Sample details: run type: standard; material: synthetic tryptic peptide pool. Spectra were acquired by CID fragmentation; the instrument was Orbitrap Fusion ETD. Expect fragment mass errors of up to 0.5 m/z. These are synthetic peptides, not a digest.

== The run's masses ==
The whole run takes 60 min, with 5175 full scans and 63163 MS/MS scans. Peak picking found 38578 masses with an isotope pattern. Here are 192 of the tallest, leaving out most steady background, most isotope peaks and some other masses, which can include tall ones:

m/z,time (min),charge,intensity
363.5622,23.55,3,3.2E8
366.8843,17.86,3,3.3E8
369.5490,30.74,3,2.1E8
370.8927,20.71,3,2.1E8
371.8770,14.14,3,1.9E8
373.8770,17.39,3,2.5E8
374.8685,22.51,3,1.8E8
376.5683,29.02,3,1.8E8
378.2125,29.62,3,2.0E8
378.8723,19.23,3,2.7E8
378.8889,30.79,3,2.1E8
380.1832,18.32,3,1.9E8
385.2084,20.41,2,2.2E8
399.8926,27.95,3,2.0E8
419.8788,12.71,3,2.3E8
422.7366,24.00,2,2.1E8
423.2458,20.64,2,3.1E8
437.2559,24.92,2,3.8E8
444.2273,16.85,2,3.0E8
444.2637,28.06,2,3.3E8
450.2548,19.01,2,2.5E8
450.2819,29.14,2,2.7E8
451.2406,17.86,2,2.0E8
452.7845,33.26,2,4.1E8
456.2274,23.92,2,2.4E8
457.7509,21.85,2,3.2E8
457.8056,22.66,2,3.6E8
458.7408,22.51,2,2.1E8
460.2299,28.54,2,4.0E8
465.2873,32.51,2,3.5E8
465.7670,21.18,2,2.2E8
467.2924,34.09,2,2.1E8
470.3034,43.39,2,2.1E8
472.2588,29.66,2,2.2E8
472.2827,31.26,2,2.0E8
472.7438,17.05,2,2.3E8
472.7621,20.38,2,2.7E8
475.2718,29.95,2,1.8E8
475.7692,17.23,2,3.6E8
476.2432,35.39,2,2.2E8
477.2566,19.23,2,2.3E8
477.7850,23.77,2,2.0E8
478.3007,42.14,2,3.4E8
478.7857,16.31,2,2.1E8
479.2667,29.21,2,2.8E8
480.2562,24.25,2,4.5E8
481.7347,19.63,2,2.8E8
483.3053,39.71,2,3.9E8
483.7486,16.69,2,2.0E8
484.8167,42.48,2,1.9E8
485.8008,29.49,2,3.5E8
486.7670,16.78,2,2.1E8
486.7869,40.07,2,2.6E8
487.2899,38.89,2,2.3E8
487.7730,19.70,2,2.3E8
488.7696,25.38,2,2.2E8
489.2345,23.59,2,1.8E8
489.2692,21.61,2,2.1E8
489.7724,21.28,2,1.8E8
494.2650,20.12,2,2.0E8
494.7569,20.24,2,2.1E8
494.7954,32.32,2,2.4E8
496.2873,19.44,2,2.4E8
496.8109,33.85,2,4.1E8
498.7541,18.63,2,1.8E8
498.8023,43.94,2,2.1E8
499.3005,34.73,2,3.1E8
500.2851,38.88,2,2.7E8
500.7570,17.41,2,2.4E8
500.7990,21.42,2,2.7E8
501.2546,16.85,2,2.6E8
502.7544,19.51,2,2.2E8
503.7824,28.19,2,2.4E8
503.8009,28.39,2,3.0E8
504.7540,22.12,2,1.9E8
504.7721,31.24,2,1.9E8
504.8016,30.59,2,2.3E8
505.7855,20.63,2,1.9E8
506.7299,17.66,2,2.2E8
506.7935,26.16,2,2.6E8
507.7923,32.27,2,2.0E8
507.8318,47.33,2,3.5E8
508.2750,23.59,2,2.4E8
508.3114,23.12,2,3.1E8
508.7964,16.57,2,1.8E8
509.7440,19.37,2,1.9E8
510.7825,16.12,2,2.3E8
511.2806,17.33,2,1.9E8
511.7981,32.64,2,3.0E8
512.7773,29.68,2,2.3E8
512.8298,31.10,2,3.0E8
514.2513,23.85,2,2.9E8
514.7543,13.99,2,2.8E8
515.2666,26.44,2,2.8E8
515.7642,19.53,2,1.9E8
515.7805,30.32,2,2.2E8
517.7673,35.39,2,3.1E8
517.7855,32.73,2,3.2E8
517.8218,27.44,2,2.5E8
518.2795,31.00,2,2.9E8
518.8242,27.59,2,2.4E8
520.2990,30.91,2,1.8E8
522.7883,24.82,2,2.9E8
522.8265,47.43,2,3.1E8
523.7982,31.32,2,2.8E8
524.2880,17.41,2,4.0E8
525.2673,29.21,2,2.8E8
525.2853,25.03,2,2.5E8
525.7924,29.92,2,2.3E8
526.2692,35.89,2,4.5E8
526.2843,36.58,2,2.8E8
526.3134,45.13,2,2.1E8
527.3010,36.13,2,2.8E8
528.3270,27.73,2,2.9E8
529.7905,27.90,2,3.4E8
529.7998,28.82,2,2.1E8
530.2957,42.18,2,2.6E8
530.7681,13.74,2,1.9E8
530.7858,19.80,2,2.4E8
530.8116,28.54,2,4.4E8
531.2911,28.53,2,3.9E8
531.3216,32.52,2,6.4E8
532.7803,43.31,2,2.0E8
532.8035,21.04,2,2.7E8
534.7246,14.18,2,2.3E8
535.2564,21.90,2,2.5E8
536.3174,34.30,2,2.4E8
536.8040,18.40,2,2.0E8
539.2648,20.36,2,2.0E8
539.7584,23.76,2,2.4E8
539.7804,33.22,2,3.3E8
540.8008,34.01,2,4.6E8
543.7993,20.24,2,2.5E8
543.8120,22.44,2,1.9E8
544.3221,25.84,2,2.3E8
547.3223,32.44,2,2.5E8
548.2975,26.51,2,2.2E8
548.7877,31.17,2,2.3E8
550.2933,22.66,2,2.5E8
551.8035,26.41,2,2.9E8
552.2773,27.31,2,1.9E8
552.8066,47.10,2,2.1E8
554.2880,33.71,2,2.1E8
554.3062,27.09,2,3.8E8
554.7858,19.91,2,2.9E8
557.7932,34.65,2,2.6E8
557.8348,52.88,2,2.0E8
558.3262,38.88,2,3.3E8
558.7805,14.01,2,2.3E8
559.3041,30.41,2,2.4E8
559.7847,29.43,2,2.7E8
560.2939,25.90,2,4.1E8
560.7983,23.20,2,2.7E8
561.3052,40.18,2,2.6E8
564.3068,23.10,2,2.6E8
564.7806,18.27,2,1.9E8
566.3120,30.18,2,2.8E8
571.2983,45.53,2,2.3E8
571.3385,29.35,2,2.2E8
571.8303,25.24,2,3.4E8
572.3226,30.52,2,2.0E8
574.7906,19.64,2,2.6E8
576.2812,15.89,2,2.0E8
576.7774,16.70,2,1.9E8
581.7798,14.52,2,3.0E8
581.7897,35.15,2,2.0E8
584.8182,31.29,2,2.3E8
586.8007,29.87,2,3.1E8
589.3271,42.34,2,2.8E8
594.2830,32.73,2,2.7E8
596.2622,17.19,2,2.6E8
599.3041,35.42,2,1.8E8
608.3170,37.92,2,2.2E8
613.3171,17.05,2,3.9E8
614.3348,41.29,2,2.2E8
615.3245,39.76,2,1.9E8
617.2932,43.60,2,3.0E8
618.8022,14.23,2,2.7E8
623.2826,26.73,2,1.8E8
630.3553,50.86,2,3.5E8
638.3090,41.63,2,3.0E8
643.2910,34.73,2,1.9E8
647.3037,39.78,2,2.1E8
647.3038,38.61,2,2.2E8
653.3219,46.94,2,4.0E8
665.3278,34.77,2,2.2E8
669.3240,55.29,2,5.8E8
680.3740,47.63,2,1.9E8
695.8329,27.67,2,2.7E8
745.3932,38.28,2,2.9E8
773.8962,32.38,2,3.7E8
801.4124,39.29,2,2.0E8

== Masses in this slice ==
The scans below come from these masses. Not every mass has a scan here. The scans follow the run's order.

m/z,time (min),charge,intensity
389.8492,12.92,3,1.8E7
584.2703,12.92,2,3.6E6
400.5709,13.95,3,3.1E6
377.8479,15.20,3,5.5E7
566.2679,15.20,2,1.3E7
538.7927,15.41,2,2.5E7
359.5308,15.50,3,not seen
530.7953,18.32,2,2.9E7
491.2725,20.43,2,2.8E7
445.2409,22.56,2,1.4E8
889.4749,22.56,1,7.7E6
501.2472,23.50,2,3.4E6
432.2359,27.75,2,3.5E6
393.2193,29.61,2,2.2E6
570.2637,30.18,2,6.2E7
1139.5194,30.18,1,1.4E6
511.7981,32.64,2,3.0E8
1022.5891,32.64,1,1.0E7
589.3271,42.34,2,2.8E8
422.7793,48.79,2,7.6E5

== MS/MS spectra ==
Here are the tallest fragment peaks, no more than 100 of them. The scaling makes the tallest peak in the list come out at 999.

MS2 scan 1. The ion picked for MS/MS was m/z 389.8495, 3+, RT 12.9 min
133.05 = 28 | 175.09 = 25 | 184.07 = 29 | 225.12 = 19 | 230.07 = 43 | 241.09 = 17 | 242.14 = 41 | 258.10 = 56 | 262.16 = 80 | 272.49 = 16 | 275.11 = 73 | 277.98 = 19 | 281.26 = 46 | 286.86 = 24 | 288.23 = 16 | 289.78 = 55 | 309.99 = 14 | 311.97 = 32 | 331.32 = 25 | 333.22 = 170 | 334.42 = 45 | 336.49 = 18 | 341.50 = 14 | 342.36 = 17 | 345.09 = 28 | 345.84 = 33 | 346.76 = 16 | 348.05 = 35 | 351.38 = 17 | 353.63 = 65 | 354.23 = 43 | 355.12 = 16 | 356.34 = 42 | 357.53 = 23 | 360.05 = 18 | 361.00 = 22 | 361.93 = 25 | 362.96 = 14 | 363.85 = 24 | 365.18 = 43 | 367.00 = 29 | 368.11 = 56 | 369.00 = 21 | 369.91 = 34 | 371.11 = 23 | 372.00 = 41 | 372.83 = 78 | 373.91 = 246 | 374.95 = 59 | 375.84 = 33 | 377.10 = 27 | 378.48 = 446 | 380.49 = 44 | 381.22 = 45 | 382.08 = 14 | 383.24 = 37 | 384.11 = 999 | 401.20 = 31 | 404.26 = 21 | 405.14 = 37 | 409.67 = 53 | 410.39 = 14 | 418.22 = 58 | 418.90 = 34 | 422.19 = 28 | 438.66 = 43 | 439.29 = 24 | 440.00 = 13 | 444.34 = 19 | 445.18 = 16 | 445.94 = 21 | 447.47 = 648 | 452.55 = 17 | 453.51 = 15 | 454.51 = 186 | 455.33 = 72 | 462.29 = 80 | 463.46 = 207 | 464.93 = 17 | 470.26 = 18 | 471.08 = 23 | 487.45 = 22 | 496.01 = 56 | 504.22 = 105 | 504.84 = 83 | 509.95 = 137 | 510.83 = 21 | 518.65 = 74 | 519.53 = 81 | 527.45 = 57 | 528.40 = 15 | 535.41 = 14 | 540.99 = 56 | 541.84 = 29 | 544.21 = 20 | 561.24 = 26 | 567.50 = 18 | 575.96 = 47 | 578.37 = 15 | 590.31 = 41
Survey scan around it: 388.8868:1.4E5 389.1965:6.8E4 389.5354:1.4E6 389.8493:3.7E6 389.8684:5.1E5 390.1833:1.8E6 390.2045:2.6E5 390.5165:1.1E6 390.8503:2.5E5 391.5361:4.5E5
Ions assigned:
ion	m/z
y1	175.09
y2	262.16
y3	333.22
y4	462.29
y5	590.31
y6++	373.91
y7++	447.47
y8++	504.22
b2	275.11
b3	422.19
p-H2O+++	384.11
Proposed sequence: C(+57.02)NFRQEASR
Match confidence: 99%

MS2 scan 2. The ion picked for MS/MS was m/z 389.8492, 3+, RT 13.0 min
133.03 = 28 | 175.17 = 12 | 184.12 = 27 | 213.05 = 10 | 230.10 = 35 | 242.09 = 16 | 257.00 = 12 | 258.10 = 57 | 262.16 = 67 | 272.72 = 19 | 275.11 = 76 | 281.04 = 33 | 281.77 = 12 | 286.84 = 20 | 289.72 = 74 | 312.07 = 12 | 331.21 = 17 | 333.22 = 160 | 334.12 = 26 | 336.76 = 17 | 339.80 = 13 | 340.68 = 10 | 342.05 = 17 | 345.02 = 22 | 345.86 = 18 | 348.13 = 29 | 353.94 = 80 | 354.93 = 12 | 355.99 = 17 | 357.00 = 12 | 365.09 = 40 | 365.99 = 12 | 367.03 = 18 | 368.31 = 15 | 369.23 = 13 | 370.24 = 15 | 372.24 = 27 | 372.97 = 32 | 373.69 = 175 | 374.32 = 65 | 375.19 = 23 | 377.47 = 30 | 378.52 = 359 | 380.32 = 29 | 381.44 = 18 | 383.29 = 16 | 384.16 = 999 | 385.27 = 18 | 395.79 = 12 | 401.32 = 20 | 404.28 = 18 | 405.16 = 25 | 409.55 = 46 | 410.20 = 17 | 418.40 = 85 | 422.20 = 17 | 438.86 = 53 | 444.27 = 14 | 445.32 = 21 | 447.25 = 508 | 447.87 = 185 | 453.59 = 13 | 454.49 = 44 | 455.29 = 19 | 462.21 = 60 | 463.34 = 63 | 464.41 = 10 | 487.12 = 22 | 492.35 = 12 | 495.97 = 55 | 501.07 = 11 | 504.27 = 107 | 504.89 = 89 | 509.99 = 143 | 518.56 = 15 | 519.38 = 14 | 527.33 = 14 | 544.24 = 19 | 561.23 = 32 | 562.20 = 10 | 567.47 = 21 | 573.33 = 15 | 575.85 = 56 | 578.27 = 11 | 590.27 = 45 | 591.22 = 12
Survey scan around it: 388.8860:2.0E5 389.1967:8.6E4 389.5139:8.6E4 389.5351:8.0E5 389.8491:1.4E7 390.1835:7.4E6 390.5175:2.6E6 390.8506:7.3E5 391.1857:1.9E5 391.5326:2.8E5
Same precursor as scan 1 and at about the same time. Shared peaks include scan 1's b2, y2, y3, y4, y5, y6++, y7++ and y8++.
Ions assigned:
ion	m/z
y2	262.16
y3	333.22
y4	462.21
y5	590.27
y6++	373.69
y7++	447.25
y8++	504.27
b2	275.11
b4++	289.72
b6++	418.40
b2-NH3	258.10
b3-NH3	405.16
a1	133.03
p-H2O+++	384.16
y5 iso1	591.22
Proposed sequence: C(+57.02)NFRQEASR
Match confidence: 99%

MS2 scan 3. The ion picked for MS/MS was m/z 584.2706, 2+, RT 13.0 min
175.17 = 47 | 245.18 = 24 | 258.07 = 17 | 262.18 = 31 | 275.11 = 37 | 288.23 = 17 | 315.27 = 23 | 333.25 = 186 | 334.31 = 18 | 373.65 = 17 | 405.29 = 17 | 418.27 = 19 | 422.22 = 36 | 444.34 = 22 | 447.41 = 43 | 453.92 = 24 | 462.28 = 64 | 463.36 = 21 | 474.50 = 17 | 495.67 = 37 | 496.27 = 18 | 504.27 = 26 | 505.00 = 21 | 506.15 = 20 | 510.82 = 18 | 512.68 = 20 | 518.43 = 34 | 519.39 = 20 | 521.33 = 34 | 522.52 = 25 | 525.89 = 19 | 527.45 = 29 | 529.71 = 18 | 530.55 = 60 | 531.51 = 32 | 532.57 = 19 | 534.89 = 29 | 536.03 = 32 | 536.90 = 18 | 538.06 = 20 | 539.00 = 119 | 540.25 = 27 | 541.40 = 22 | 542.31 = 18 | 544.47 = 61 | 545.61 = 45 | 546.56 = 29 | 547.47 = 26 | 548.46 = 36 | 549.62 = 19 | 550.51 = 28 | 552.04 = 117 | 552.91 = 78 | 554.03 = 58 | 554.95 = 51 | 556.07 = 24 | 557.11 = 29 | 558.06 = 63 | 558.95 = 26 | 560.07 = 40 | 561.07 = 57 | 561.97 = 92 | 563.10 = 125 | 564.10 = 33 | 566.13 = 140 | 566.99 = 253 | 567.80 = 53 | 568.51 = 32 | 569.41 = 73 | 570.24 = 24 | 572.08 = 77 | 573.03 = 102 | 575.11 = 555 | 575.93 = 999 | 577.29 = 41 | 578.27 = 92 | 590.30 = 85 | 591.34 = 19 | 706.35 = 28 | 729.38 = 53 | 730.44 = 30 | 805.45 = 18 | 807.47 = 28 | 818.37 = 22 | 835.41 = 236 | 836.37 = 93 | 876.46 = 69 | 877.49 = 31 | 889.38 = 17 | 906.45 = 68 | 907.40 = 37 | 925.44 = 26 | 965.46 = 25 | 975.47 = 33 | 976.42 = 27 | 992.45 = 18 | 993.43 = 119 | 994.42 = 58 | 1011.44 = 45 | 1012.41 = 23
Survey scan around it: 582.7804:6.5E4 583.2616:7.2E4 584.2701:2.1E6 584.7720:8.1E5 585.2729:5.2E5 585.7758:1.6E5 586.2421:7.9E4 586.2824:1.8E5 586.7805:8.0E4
Same neutral mass as scan 1, at another charge and at about the same time. The peaks in common include that scan's b2, b3, y1, y2, y3, y4 and y5.
Ions assigned:
ion	m/z
y1	175.17
y2	262.18
y3	333.25
y4	462.28
y5	590.30
b2	275.11
b3	422.22
b4	578.27
b5	706.35
b6	835.41
b7	906.45
b8	993.43
y2-NH3	245.18
y3-H2O	315.27
y4-H2O	444.34
y6-NH3	729.38
y7-NH3	876.46
b6-NH3	818.37
b8-H2O	975.47
p-H2O++	575.11
y4 iso1	463.36
y5 iso1	591.34
y6-NH3 iso1	730.44
b6 iso1	836.37
y7-NH3 iso1	877.49
b7 iso1	907.40
b8 iso1	994.42
Proposed sequence: C(+57.02)NFRQEASR
Match confidence: 99%

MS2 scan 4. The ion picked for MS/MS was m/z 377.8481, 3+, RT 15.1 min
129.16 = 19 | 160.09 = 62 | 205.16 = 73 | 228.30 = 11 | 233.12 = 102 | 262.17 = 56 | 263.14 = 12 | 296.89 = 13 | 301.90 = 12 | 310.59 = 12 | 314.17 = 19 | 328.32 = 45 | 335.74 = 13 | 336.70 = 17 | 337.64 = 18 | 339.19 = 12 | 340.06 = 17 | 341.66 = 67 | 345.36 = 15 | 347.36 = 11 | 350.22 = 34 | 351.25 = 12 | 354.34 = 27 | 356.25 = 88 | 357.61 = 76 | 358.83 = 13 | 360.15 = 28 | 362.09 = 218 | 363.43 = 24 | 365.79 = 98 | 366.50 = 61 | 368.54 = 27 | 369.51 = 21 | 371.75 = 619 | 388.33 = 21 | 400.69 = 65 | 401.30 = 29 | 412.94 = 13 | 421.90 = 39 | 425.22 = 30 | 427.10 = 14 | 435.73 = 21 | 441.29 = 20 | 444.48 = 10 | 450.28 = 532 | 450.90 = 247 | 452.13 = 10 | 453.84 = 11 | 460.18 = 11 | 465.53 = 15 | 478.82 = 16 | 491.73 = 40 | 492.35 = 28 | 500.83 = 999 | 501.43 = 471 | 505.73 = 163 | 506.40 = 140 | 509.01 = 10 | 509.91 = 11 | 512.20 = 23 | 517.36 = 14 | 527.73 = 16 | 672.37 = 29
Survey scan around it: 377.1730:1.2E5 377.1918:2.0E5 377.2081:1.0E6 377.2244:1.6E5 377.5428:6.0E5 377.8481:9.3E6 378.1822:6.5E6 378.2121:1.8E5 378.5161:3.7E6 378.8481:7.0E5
Ions assigned:
ion	m/z
y2	262.17
y3	425.22
y4	512.20
y5	672.37
y6++	400.69
y7++	450.28
y8++	500.83
b2	233.12
b6++	354.34
b7++	435.73
a2	205.16
p-H2O+++	371.75
Proposed sequence: MTVKC(+57.02)SYSR
Match confidence: 99%

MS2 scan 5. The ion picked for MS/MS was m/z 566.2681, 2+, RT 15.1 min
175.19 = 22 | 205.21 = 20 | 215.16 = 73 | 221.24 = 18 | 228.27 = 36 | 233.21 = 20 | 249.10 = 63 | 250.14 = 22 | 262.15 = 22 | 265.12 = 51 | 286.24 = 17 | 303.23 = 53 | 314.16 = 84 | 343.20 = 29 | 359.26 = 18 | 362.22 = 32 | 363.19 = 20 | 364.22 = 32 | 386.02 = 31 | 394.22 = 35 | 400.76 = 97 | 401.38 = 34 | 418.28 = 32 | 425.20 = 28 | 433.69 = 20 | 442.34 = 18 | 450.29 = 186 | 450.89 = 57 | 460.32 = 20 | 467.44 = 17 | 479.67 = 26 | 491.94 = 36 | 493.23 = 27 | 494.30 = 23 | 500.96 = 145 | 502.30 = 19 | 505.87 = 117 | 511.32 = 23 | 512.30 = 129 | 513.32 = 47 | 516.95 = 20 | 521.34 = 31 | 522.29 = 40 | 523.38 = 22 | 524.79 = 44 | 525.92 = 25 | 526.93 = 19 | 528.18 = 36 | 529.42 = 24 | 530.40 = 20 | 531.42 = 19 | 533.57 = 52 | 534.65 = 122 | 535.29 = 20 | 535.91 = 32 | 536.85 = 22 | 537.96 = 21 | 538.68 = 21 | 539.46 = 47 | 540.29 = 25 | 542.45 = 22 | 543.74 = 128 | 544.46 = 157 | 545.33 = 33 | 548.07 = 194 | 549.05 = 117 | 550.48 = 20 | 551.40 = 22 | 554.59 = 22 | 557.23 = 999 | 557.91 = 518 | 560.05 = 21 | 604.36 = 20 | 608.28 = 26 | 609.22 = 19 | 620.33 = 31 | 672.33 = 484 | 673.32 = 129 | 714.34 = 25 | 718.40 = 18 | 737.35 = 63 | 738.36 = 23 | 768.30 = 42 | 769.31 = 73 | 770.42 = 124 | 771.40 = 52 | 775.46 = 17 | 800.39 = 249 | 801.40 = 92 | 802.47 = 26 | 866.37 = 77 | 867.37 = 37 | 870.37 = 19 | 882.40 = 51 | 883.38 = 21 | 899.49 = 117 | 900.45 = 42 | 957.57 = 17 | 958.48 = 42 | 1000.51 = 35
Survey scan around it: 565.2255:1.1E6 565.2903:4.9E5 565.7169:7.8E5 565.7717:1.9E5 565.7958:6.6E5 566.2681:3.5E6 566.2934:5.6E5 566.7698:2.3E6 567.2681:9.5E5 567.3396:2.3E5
Same neutral mass as scan 4, in a different charge state and at about the same time. Recurring here: scan 4's b2, y2, y3, y4, y5, y6++, y7++ and y8++.
Ions assigned:
ion	m/z
y1	175.19
y2	262.15
y3	425.20
y4	512.30
y5	672.33
y6	800.39
y6++	400.76
y7	899.49
y7++	450.29
y8	1000.51
y8++	500.96
b2	233.21
b4	460.32
b5	620.33
b2-H2O	215.16
b3-H2O	314.16
a2	205.21
p-H2O++	557.23
y4 iso1	513.32
y5 iso1	673.32
y6 iso1	801.40
y7 iso1	900.45
Proposed sequence: MTVKC(+57.02)SYSR
Match confidence: 99%

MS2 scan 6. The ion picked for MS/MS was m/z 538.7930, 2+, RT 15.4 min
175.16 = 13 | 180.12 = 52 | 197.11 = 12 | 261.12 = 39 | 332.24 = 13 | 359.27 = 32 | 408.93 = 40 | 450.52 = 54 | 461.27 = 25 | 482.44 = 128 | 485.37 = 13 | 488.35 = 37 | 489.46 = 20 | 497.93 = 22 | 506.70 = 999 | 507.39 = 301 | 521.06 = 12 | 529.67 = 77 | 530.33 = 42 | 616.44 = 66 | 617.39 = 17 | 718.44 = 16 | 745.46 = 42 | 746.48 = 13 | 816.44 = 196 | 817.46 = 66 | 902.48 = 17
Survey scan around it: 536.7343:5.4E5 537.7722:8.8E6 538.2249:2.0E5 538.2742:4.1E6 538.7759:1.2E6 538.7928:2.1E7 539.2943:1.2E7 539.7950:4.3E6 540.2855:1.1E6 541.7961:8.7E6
Ions assigned:
ion	m/z
y1	175.16
y3	359.27
y4	488.35
y5	616.44
y6	745.46
y7	816.44
y7++	408.93
y8++	482.44
b2	261.12
b3	332.24
b4	461.27
b6	718.44
b8	902.48
y5 iso1	617.39
y6 iso1	746.48
y7 iso1	817.46
Proposed sequence: IM(+15.99)AEKEALR
Match confidence: 99%

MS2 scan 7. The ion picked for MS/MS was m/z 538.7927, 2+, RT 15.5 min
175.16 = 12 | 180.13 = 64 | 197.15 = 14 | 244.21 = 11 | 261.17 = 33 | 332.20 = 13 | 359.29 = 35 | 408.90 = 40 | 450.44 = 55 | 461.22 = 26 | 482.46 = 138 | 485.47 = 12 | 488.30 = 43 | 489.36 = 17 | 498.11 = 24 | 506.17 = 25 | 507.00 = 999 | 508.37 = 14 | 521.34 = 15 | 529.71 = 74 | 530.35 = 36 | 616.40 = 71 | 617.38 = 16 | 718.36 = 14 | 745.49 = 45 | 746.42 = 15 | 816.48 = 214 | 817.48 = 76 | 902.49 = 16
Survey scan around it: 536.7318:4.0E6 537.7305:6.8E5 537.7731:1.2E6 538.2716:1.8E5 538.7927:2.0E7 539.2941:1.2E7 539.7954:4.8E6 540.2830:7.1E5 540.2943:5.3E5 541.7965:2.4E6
The same precursor as scan 6 and at about the same time. Shared peaks include that scan's y1, y3, y4, y5, y6, y7, y7++ and y8++.
Ions assigned:
ion	m/z
y1	175.16
y3	359.29
y4	488.30
y5	616.40
y6	745.49
y7	816.48
y7++	408.90
y8++	482.46
b2	261.17
b3	332.20
b4	461.22
b6	718.36
b8	902.49
y4 iso1	489.36
y5 iso1	617.38
y6 iso1	746.42
y7 iso1	817.48
Proposed sequence: IM(+15.99)AEKEALR
Match confidence: 99%

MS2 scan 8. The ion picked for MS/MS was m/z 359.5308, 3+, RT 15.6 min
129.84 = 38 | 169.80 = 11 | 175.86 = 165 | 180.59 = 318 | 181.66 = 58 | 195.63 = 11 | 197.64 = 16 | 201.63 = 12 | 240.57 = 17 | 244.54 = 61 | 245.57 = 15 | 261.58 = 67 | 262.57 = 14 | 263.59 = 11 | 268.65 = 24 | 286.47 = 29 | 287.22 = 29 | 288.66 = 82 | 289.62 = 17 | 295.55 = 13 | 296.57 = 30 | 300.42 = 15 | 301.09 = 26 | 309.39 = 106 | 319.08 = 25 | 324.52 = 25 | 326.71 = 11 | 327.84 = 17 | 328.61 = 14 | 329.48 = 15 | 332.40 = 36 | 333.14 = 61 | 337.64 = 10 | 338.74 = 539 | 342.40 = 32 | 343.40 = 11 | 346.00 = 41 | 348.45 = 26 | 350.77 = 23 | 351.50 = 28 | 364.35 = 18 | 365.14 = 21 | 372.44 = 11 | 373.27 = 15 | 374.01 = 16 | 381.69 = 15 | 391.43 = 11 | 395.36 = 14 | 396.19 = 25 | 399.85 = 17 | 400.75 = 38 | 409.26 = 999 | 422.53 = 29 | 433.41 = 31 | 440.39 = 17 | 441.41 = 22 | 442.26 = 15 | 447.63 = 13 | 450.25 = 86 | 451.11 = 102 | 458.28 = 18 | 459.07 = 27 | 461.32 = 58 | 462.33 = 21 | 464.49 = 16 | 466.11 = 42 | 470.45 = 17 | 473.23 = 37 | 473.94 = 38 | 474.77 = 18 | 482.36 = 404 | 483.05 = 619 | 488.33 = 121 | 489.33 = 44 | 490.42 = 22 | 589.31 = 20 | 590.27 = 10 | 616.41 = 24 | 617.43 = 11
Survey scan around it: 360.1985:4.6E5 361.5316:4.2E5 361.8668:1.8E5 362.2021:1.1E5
The same neutral mass as scan 7, at another charge and at about the same time. Recurring here: that scan's b3, b4, y4 and y8++.
Ions assigned:
ion	m/z
y2	288.66
y3++	180.59
y4	488.33
y8++	482.36
b3	332.40
b4	461.32
b4 iso1	462.33
y4 iso1	489.33
Proposed sequence: IM(+15.99)AEKEALR
Match confidence: 95%

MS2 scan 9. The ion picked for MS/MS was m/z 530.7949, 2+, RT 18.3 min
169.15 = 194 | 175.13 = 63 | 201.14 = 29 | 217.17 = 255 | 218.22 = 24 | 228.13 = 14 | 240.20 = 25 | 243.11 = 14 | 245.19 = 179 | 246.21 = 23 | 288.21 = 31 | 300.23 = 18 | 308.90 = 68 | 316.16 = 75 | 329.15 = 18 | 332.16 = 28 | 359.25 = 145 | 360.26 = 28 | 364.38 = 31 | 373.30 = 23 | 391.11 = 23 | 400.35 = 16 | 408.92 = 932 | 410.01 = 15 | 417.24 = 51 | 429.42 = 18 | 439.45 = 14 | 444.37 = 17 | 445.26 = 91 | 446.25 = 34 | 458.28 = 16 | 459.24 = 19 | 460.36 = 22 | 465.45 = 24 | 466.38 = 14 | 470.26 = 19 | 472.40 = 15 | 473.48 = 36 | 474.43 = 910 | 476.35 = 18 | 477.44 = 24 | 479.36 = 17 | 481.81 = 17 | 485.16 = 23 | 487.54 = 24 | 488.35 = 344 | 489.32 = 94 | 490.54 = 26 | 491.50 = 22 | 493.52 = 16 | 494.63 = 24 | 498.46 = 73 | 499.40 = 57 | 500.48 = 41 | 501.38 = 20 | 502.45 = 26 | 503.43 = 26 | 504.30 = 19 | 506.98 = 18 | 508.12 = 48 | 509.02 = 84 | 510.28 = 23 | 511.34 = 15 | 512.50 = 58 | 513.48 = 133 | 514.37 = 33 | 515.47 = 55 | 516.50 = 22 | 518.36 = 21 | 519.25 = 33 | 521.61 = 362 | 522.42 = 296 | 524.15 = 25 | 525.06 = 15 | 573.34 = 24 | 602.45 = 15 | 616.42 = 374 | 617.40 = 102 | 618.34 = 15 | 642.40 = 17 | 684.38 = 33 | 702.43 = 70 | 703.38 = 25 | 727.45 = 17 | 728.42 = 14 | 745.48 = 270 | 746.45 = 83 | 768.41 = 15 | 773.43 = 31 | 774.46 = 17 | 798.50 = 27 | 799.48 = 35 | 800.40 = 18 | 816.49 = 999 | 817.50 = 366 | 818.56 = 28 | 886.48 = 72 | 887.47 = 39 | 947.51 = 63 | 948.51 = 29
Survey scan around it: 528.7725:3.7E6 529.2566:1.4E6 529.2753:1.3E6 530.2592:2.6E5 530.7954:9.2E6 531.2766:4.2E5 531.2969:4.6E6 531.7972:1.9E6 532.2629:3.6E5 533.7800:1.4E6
Relative to scan 8, the neutral mass is about 16.00 Da lighter. Recurring here: that scan's y4. Shifted by that mass, divided by the ion's charge: scan 8's b3 to 316.16, b4 to 445.26, y8++ to 474.43.
Ions assigned:
ion	m/z
y1	175.13
y3	359.25
y4	488.35
y5	616.42
y6	745.48
y6++	373.30
y7	816.49
y7++	408.92
y8	947.51
y8++	474.43
b2	245.19
b3	316.16
b4	445.26
b5	573.34
b6	702.43
b7	773.43
b8	886.48
y7-H2O	798.50
y7-NH3	799.48
b6-H2O	684.38
a2	217.17
a4	417.24
p-H2O++	521.61
y3 iso1	360.26
b4 iso1	446.25
y4 iso1	489.32
y5 iso1	617.40
b6 iso1	703.38
y6 iso1	746.45
b7 iso1	774.46
y7-NH3 iso1	800.40
y7 iso1	817.50
b8 iso1	887.47
y8 iso1	948.51
Proposed sequence: IMAEKEALR
Match confidence: 99%

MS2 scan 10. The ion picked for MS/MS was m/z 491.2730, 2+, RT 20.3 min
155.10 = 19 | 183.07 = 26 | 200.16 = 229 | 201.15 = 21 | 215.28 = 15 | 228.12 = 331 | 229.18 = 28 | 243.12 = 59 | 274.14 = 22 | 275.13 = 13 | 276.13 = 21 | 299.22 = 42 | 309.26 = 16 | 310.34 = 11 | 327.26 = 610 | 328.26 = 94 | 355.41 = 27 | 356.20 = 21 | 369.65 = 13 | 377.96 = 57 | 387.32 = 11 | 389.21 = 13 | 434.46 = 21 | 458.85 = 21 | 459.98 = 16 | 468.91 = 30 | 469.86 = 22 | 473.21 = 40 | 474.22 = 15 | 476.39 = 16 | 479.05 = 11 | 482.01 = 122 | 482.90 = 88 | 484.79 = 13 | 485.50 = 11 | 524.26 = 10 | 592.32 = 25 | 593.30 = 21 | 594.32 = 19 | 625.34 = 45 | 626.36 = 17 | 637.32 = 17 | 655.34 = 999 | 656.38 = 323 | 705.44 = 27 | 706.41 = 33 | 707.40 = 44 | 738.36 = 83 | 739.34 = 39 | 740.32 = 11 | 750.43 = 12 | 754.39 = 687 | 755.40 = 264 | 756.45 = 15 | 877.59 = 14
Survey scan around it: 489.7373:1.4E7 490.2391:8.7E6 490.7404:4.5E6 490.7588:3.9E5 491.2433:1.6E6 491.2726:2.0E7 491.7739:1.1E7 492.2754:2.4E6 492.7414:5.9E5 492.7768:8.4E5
Ions assigned:
ion	m/z
y6	655.34
y7	754.39
y7++	377.96
y8++	434.46
b2	228.12
b3	327.26
b7	707.40
a2	200.16
a3	299.22
p-H2O++	482.01
y6 iso1	656.38
y7 iso1	755.40
Proposed sequence: NIVPPDAQK
Match confidence: 90%

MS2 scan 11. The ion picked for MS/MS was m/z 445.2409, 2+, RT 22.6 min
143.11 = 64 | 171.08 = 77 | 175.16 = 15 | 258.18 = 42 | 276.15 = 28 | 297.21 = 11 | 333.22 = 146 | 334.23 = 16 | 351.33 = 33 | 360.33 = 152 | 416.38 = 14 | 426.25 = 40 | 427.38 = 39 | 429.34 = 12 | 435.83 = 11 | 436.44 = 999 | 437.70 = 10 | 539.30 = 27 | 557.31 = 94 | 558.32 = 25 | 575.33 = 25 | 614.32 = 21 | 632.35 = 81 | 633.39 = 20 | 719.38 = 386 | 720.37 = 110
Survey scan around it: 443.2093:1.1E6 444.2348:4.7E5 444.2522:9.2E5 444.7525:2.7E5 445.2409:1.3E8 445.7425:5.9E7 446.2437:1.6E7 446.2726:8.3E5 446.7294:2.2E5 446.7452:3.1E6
Ions assigned:
ion	m/z
y1	175.16
y2	276.15
y3	333.22
y5	575.33
y6	632.35
y7	719.38
y7++	360.33
b2	171.08
b6	557.31
y7-H2O++	351.33
b4-H2O	297.21
b5-H2O	426.25
b6-H2O	539.30
a2	143.11
p-H2O++	436.44
y6 iso1	633.39
y7 iso1	720.37
Proposed sequence: GLSGELGTR
Match confidence: 99%

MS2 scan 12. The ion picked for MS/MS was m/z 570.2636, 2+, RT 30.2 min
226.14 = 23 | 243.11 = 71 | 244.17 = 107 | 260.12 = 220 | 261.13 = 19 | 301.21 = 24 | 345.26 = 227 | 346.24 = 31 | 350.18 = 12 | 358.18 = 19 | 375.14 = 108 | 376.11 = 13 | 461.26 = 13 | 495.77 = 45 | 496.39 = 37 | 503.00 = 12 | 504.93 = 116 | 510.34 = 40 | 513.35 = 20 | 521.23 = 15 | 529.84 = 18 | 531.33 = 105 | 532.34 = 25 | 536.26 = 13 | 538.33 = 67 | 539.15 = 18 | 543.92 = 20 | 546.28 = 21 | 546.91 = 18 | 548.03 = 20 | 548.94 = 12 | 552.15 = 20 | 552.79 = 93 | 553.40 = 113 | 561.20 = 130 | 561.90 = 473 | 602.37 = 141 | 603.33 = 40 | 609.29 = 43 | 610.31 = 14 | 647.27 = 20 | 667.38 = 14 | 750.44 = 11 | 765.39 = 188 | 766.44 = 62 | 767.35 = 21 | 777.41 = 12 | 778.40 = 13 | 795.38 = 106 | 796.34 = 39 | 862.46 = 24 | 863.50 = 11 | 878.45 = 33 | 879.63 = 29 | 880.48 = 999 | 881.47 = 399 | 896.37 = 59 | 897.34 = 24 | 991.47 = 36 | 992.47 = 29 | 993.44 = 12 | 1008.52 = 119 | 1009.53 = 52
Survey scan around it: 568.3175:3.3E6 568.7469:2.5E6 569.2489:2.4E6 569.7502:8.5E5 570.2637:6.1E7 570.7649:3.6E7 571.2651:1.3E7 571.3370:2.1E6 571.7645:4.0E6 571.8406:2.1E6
Ions assigned:
ion	m/z
y2	244.17
y3	345.26
y4	531.33
y5	602.37
y6	765.39
y7	880.48
y8	1008.52
y8++	504.93
b2	260.12
b3	375.14
b4	538.33
b5	609.29
b6	795.38
b7	896.37
y2-H2O	226.14
y7-H2O	862.46
y8-NH3	991.47
y8-H2O++	495.77
b2-NH3	243.11
b7-H2O	878.45
a4	510.34
p-H2O++	561.20
b3 iso1	376.11
y4 iso1	532.34
b4 iso1	539.15
y5 iso1	603.33
b5 iso1	610.31
y6 iso1	766.44
b6 iso1	796.34
y7 iso1	881.47
b7 iso1	897.34
y8-NH3 iso1	992.47
y8 iso1	1009.53
Proposed sequence: MQDYAWTPK
Match confidence: 99%

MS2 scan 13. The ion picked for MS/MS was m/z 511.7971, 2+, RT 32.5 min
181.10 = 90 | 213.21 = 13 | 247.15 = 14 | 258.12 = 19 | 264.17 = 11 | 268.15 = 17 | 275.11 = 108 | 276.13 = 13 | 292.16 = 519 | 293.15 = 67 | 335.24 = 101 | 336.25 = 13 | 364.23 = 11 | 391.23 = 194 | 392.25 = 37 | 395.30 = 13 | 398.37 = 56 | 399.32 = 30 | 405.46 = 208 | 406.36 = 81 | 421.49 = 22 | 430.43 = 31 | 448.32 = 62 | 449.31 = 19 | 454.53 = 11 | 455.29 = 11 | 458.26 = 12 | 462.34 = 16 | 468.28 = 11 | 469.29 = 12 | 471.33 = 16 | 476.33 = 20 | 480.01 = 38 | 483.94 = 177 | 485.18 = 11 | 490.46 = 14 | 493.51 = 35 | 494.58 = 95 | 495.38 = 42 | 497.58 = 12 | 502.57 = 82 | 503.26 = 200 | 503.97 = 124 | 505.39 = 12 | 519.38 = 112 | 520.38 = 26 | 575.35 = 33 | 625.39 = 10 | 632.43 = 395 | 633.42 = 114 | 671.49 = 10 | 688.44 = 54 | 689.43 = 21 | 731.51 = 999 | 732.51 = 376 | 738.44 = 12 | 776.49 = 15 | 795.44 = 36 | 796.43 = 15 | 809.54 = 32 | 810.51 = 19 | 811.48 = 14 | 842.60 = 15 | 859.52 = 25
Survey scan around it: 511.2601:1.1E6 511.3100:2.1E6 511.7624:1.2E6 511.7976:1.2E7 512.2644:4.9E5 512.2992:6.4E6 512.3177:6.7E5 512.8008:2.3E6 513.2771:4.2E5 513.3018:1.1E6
Ions assigned:
ion	m/z
y3	335.24
y4	448.32
y5	519.38
y6	632.43
y7	731.51
b2	292.16
b3	391.23
b5	575.35
b6	688.44
b2-NH3	275.11
b3 iso1	392.25
y4 iso1	449.31
y5 iso1	520.38
y6 iso1	633.42
b6 iso1	689.43
y7 iso1	732.51
Proposed sequence: YQVLAISTK
Match confidence: 99%

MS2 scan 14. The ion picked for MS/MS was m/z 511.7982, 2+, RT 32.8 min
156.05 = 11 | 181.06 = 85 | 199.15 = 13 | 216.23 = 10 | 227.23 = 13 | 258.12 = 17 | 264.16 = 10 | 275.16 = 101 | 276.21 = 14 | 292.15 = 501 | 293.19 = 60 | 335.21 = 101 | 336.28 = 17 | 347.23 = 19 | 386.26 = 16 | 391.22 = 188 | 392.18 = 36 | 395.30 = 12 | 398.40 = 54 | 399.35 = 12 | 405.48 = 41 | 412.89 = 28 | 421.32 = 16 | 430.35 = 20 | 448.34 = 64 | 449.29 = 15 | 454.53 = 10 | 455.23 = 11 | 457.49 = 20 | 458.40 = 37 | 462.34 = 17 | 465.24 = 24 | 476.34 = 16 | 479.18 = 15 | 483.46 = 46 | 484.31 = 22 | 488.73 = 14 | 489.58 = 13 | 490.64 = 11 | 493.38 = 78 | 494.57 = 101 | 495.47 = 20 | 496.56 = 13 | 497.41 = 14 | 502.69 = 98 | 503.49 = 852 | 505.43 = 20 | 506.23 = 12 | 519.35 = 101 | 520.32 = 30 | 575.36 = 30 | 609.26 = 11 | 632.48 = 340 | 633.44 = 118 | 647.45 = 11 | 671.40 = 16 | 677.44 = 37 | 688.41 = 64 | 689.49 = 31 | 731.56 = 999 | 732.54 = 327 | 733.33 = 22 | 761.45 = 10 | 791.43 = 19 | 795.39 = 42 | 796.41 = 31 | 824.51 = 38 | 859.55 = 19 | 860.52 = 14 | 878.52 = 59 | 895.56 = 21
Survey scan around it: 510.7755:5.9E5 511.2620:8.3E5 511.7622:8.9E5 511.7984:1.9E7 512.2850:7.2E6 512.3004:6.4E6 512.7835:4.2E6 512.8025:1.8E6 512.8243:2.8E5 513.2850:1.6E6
The same precursor as scan 13 and at about the same time. Recurring here: scan 13's b3, b5, b6, y3, y4, y5, y6 and y7.
Ions assigned:
ion	m/z
y3	335.21
y4	448.34
y5	519.35
y6	632.48
y7	731.56
b2	292.15
b3	391.22
b5	575.36
b6	688.41
b2-NH3	275.16
p-H2O++	502.69
b3 iso1	392.18
y4 iso1	449.29
y5 iso1	520.32
y6 iso1	633.44
b6 iso1	689.49
y7 iso1	732.54
Proposed sequence: YQVLAISTK
Match confidence: 99%

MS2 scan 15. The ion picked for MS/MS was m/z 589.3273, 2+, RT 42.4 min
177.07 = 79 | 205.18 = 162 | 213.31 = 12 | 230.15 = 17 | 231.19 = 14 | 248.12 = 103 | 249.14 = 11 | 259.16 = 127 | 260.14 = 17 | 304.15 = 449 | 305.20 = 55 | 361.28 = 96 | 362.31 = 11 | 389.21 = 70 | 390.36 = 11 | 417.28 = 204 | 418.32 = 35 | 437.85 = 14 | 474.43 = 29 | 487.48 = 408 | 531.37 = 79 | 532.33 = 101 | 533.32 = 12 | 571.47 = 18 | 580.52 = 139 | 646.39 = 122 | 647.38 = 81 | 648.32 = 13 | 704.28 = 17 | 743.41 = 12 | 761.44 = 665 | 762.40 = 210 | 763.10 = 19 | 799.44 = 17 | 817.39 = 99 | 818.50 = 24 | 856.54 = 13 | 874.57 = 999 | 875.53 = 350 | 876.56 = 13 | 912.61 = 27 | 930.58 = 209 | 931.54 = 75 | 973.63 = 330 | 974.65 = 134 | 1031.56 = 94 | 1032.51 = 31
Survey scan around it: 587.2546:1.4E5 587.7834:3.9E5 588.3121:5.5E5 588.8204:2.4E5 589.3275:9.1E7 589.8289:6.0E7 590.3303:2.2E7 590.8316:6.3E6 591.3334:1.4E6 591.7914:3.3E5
Ions assigned: no assignments
Proposed sequence: unknown

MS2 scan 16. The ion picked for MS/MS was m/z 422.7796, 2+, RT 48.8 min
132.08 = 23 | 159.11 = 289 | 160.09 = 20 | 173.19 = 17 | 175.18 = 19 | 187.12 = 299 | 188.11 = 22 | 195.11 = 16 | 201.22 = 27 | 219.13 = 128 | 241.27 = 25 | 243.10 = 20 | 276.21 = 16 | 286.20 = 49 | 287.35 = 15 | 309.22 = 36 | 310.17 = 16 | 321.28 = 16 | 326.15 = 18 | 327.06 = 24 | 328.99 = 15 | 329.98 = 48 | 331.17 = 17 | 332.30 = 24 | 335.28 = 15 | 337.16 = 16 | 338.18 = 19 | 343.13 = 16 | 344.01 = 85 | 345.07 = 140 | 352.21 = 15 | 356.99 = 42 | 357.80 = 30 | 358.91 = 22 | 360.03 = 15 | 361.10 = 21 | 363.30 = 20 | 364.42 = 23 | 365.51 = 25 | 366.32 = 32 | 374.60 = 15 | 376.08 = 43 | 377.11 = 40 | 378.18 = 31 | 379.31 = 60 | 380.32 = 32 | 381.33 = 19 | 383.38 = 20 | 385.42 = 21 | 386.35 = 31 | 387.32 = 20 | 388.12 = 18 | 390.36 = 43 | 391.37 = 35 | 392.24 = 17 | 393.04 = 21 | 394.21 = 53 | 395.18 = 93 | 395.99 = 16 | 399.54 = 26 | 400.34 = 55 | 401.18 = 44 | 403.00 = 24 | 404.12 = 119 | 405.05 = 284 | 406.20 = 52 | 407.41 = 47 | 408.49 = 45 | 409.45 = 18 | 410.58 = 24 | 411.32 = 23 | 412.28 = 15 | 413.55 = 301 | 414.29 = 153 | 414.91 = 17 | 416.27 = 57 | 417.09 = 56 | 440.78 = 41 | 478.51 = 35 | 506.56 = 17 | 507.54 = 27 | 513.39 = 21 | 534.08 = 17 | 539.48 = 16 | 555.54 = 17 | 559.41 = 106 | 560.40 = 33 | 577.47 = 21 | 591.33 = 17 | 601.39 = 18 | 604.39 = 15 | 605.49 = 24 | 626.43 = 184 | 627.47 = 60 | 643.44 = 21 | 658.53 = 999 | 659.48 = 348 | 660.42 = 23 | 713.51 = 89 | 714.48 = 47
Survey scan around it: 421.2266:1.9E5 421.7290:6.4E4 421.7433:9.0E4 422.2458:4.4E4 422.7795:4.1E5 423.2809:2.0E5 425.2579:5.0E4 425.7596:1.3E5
Ions assigned:
ion	m/z
y1	132.08
y2	219.13
y3	332.30
y5	559.41
y6	658.53
b2	187.12
b3	286.20
b5	513.39
b6	626.43
b7	713.51
a2	159.11
p-H2O++	413.55
y5 iso1	560.40
b6 iso1	627.47
y6 iso1	659.48
b7 iso1	714.48
Proposed sequence: SVVKVLSL
Match confidence: 99%

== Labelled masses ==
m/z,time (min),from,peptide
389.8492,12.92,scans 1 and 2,C(+57.02)NFRQEASR
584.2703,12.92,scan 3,C(+57.02)NFRQEASR
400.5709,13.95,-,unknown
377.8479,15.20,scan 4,MTVKC(+57.02)SYSR
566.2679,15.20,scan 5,MTVKC(+57.02)SYSR
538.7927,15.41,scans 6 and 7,IM(+15.99)AEKEALR
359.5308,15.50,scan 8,IM(+15.99)AEKEALR
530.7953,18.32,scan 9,IMAEKEALR
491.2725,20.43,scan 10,NIVPPDAQK
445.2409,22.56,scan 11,GLSGELGTR
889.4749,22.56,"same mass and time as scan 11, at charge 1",GLSGELGTR
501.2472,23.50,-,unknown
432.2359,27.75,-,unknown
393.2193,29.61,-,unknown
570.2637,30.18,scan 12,MQDYAWTPK
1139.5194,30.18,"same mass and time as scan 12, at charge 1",MQDYAWTPK
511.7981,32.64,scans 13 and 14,YQVLAISTK
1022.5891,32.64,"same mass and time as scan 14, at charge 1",YQVLAISTK
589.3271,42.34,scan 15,unknown
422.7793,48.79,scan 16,SVVKVLSL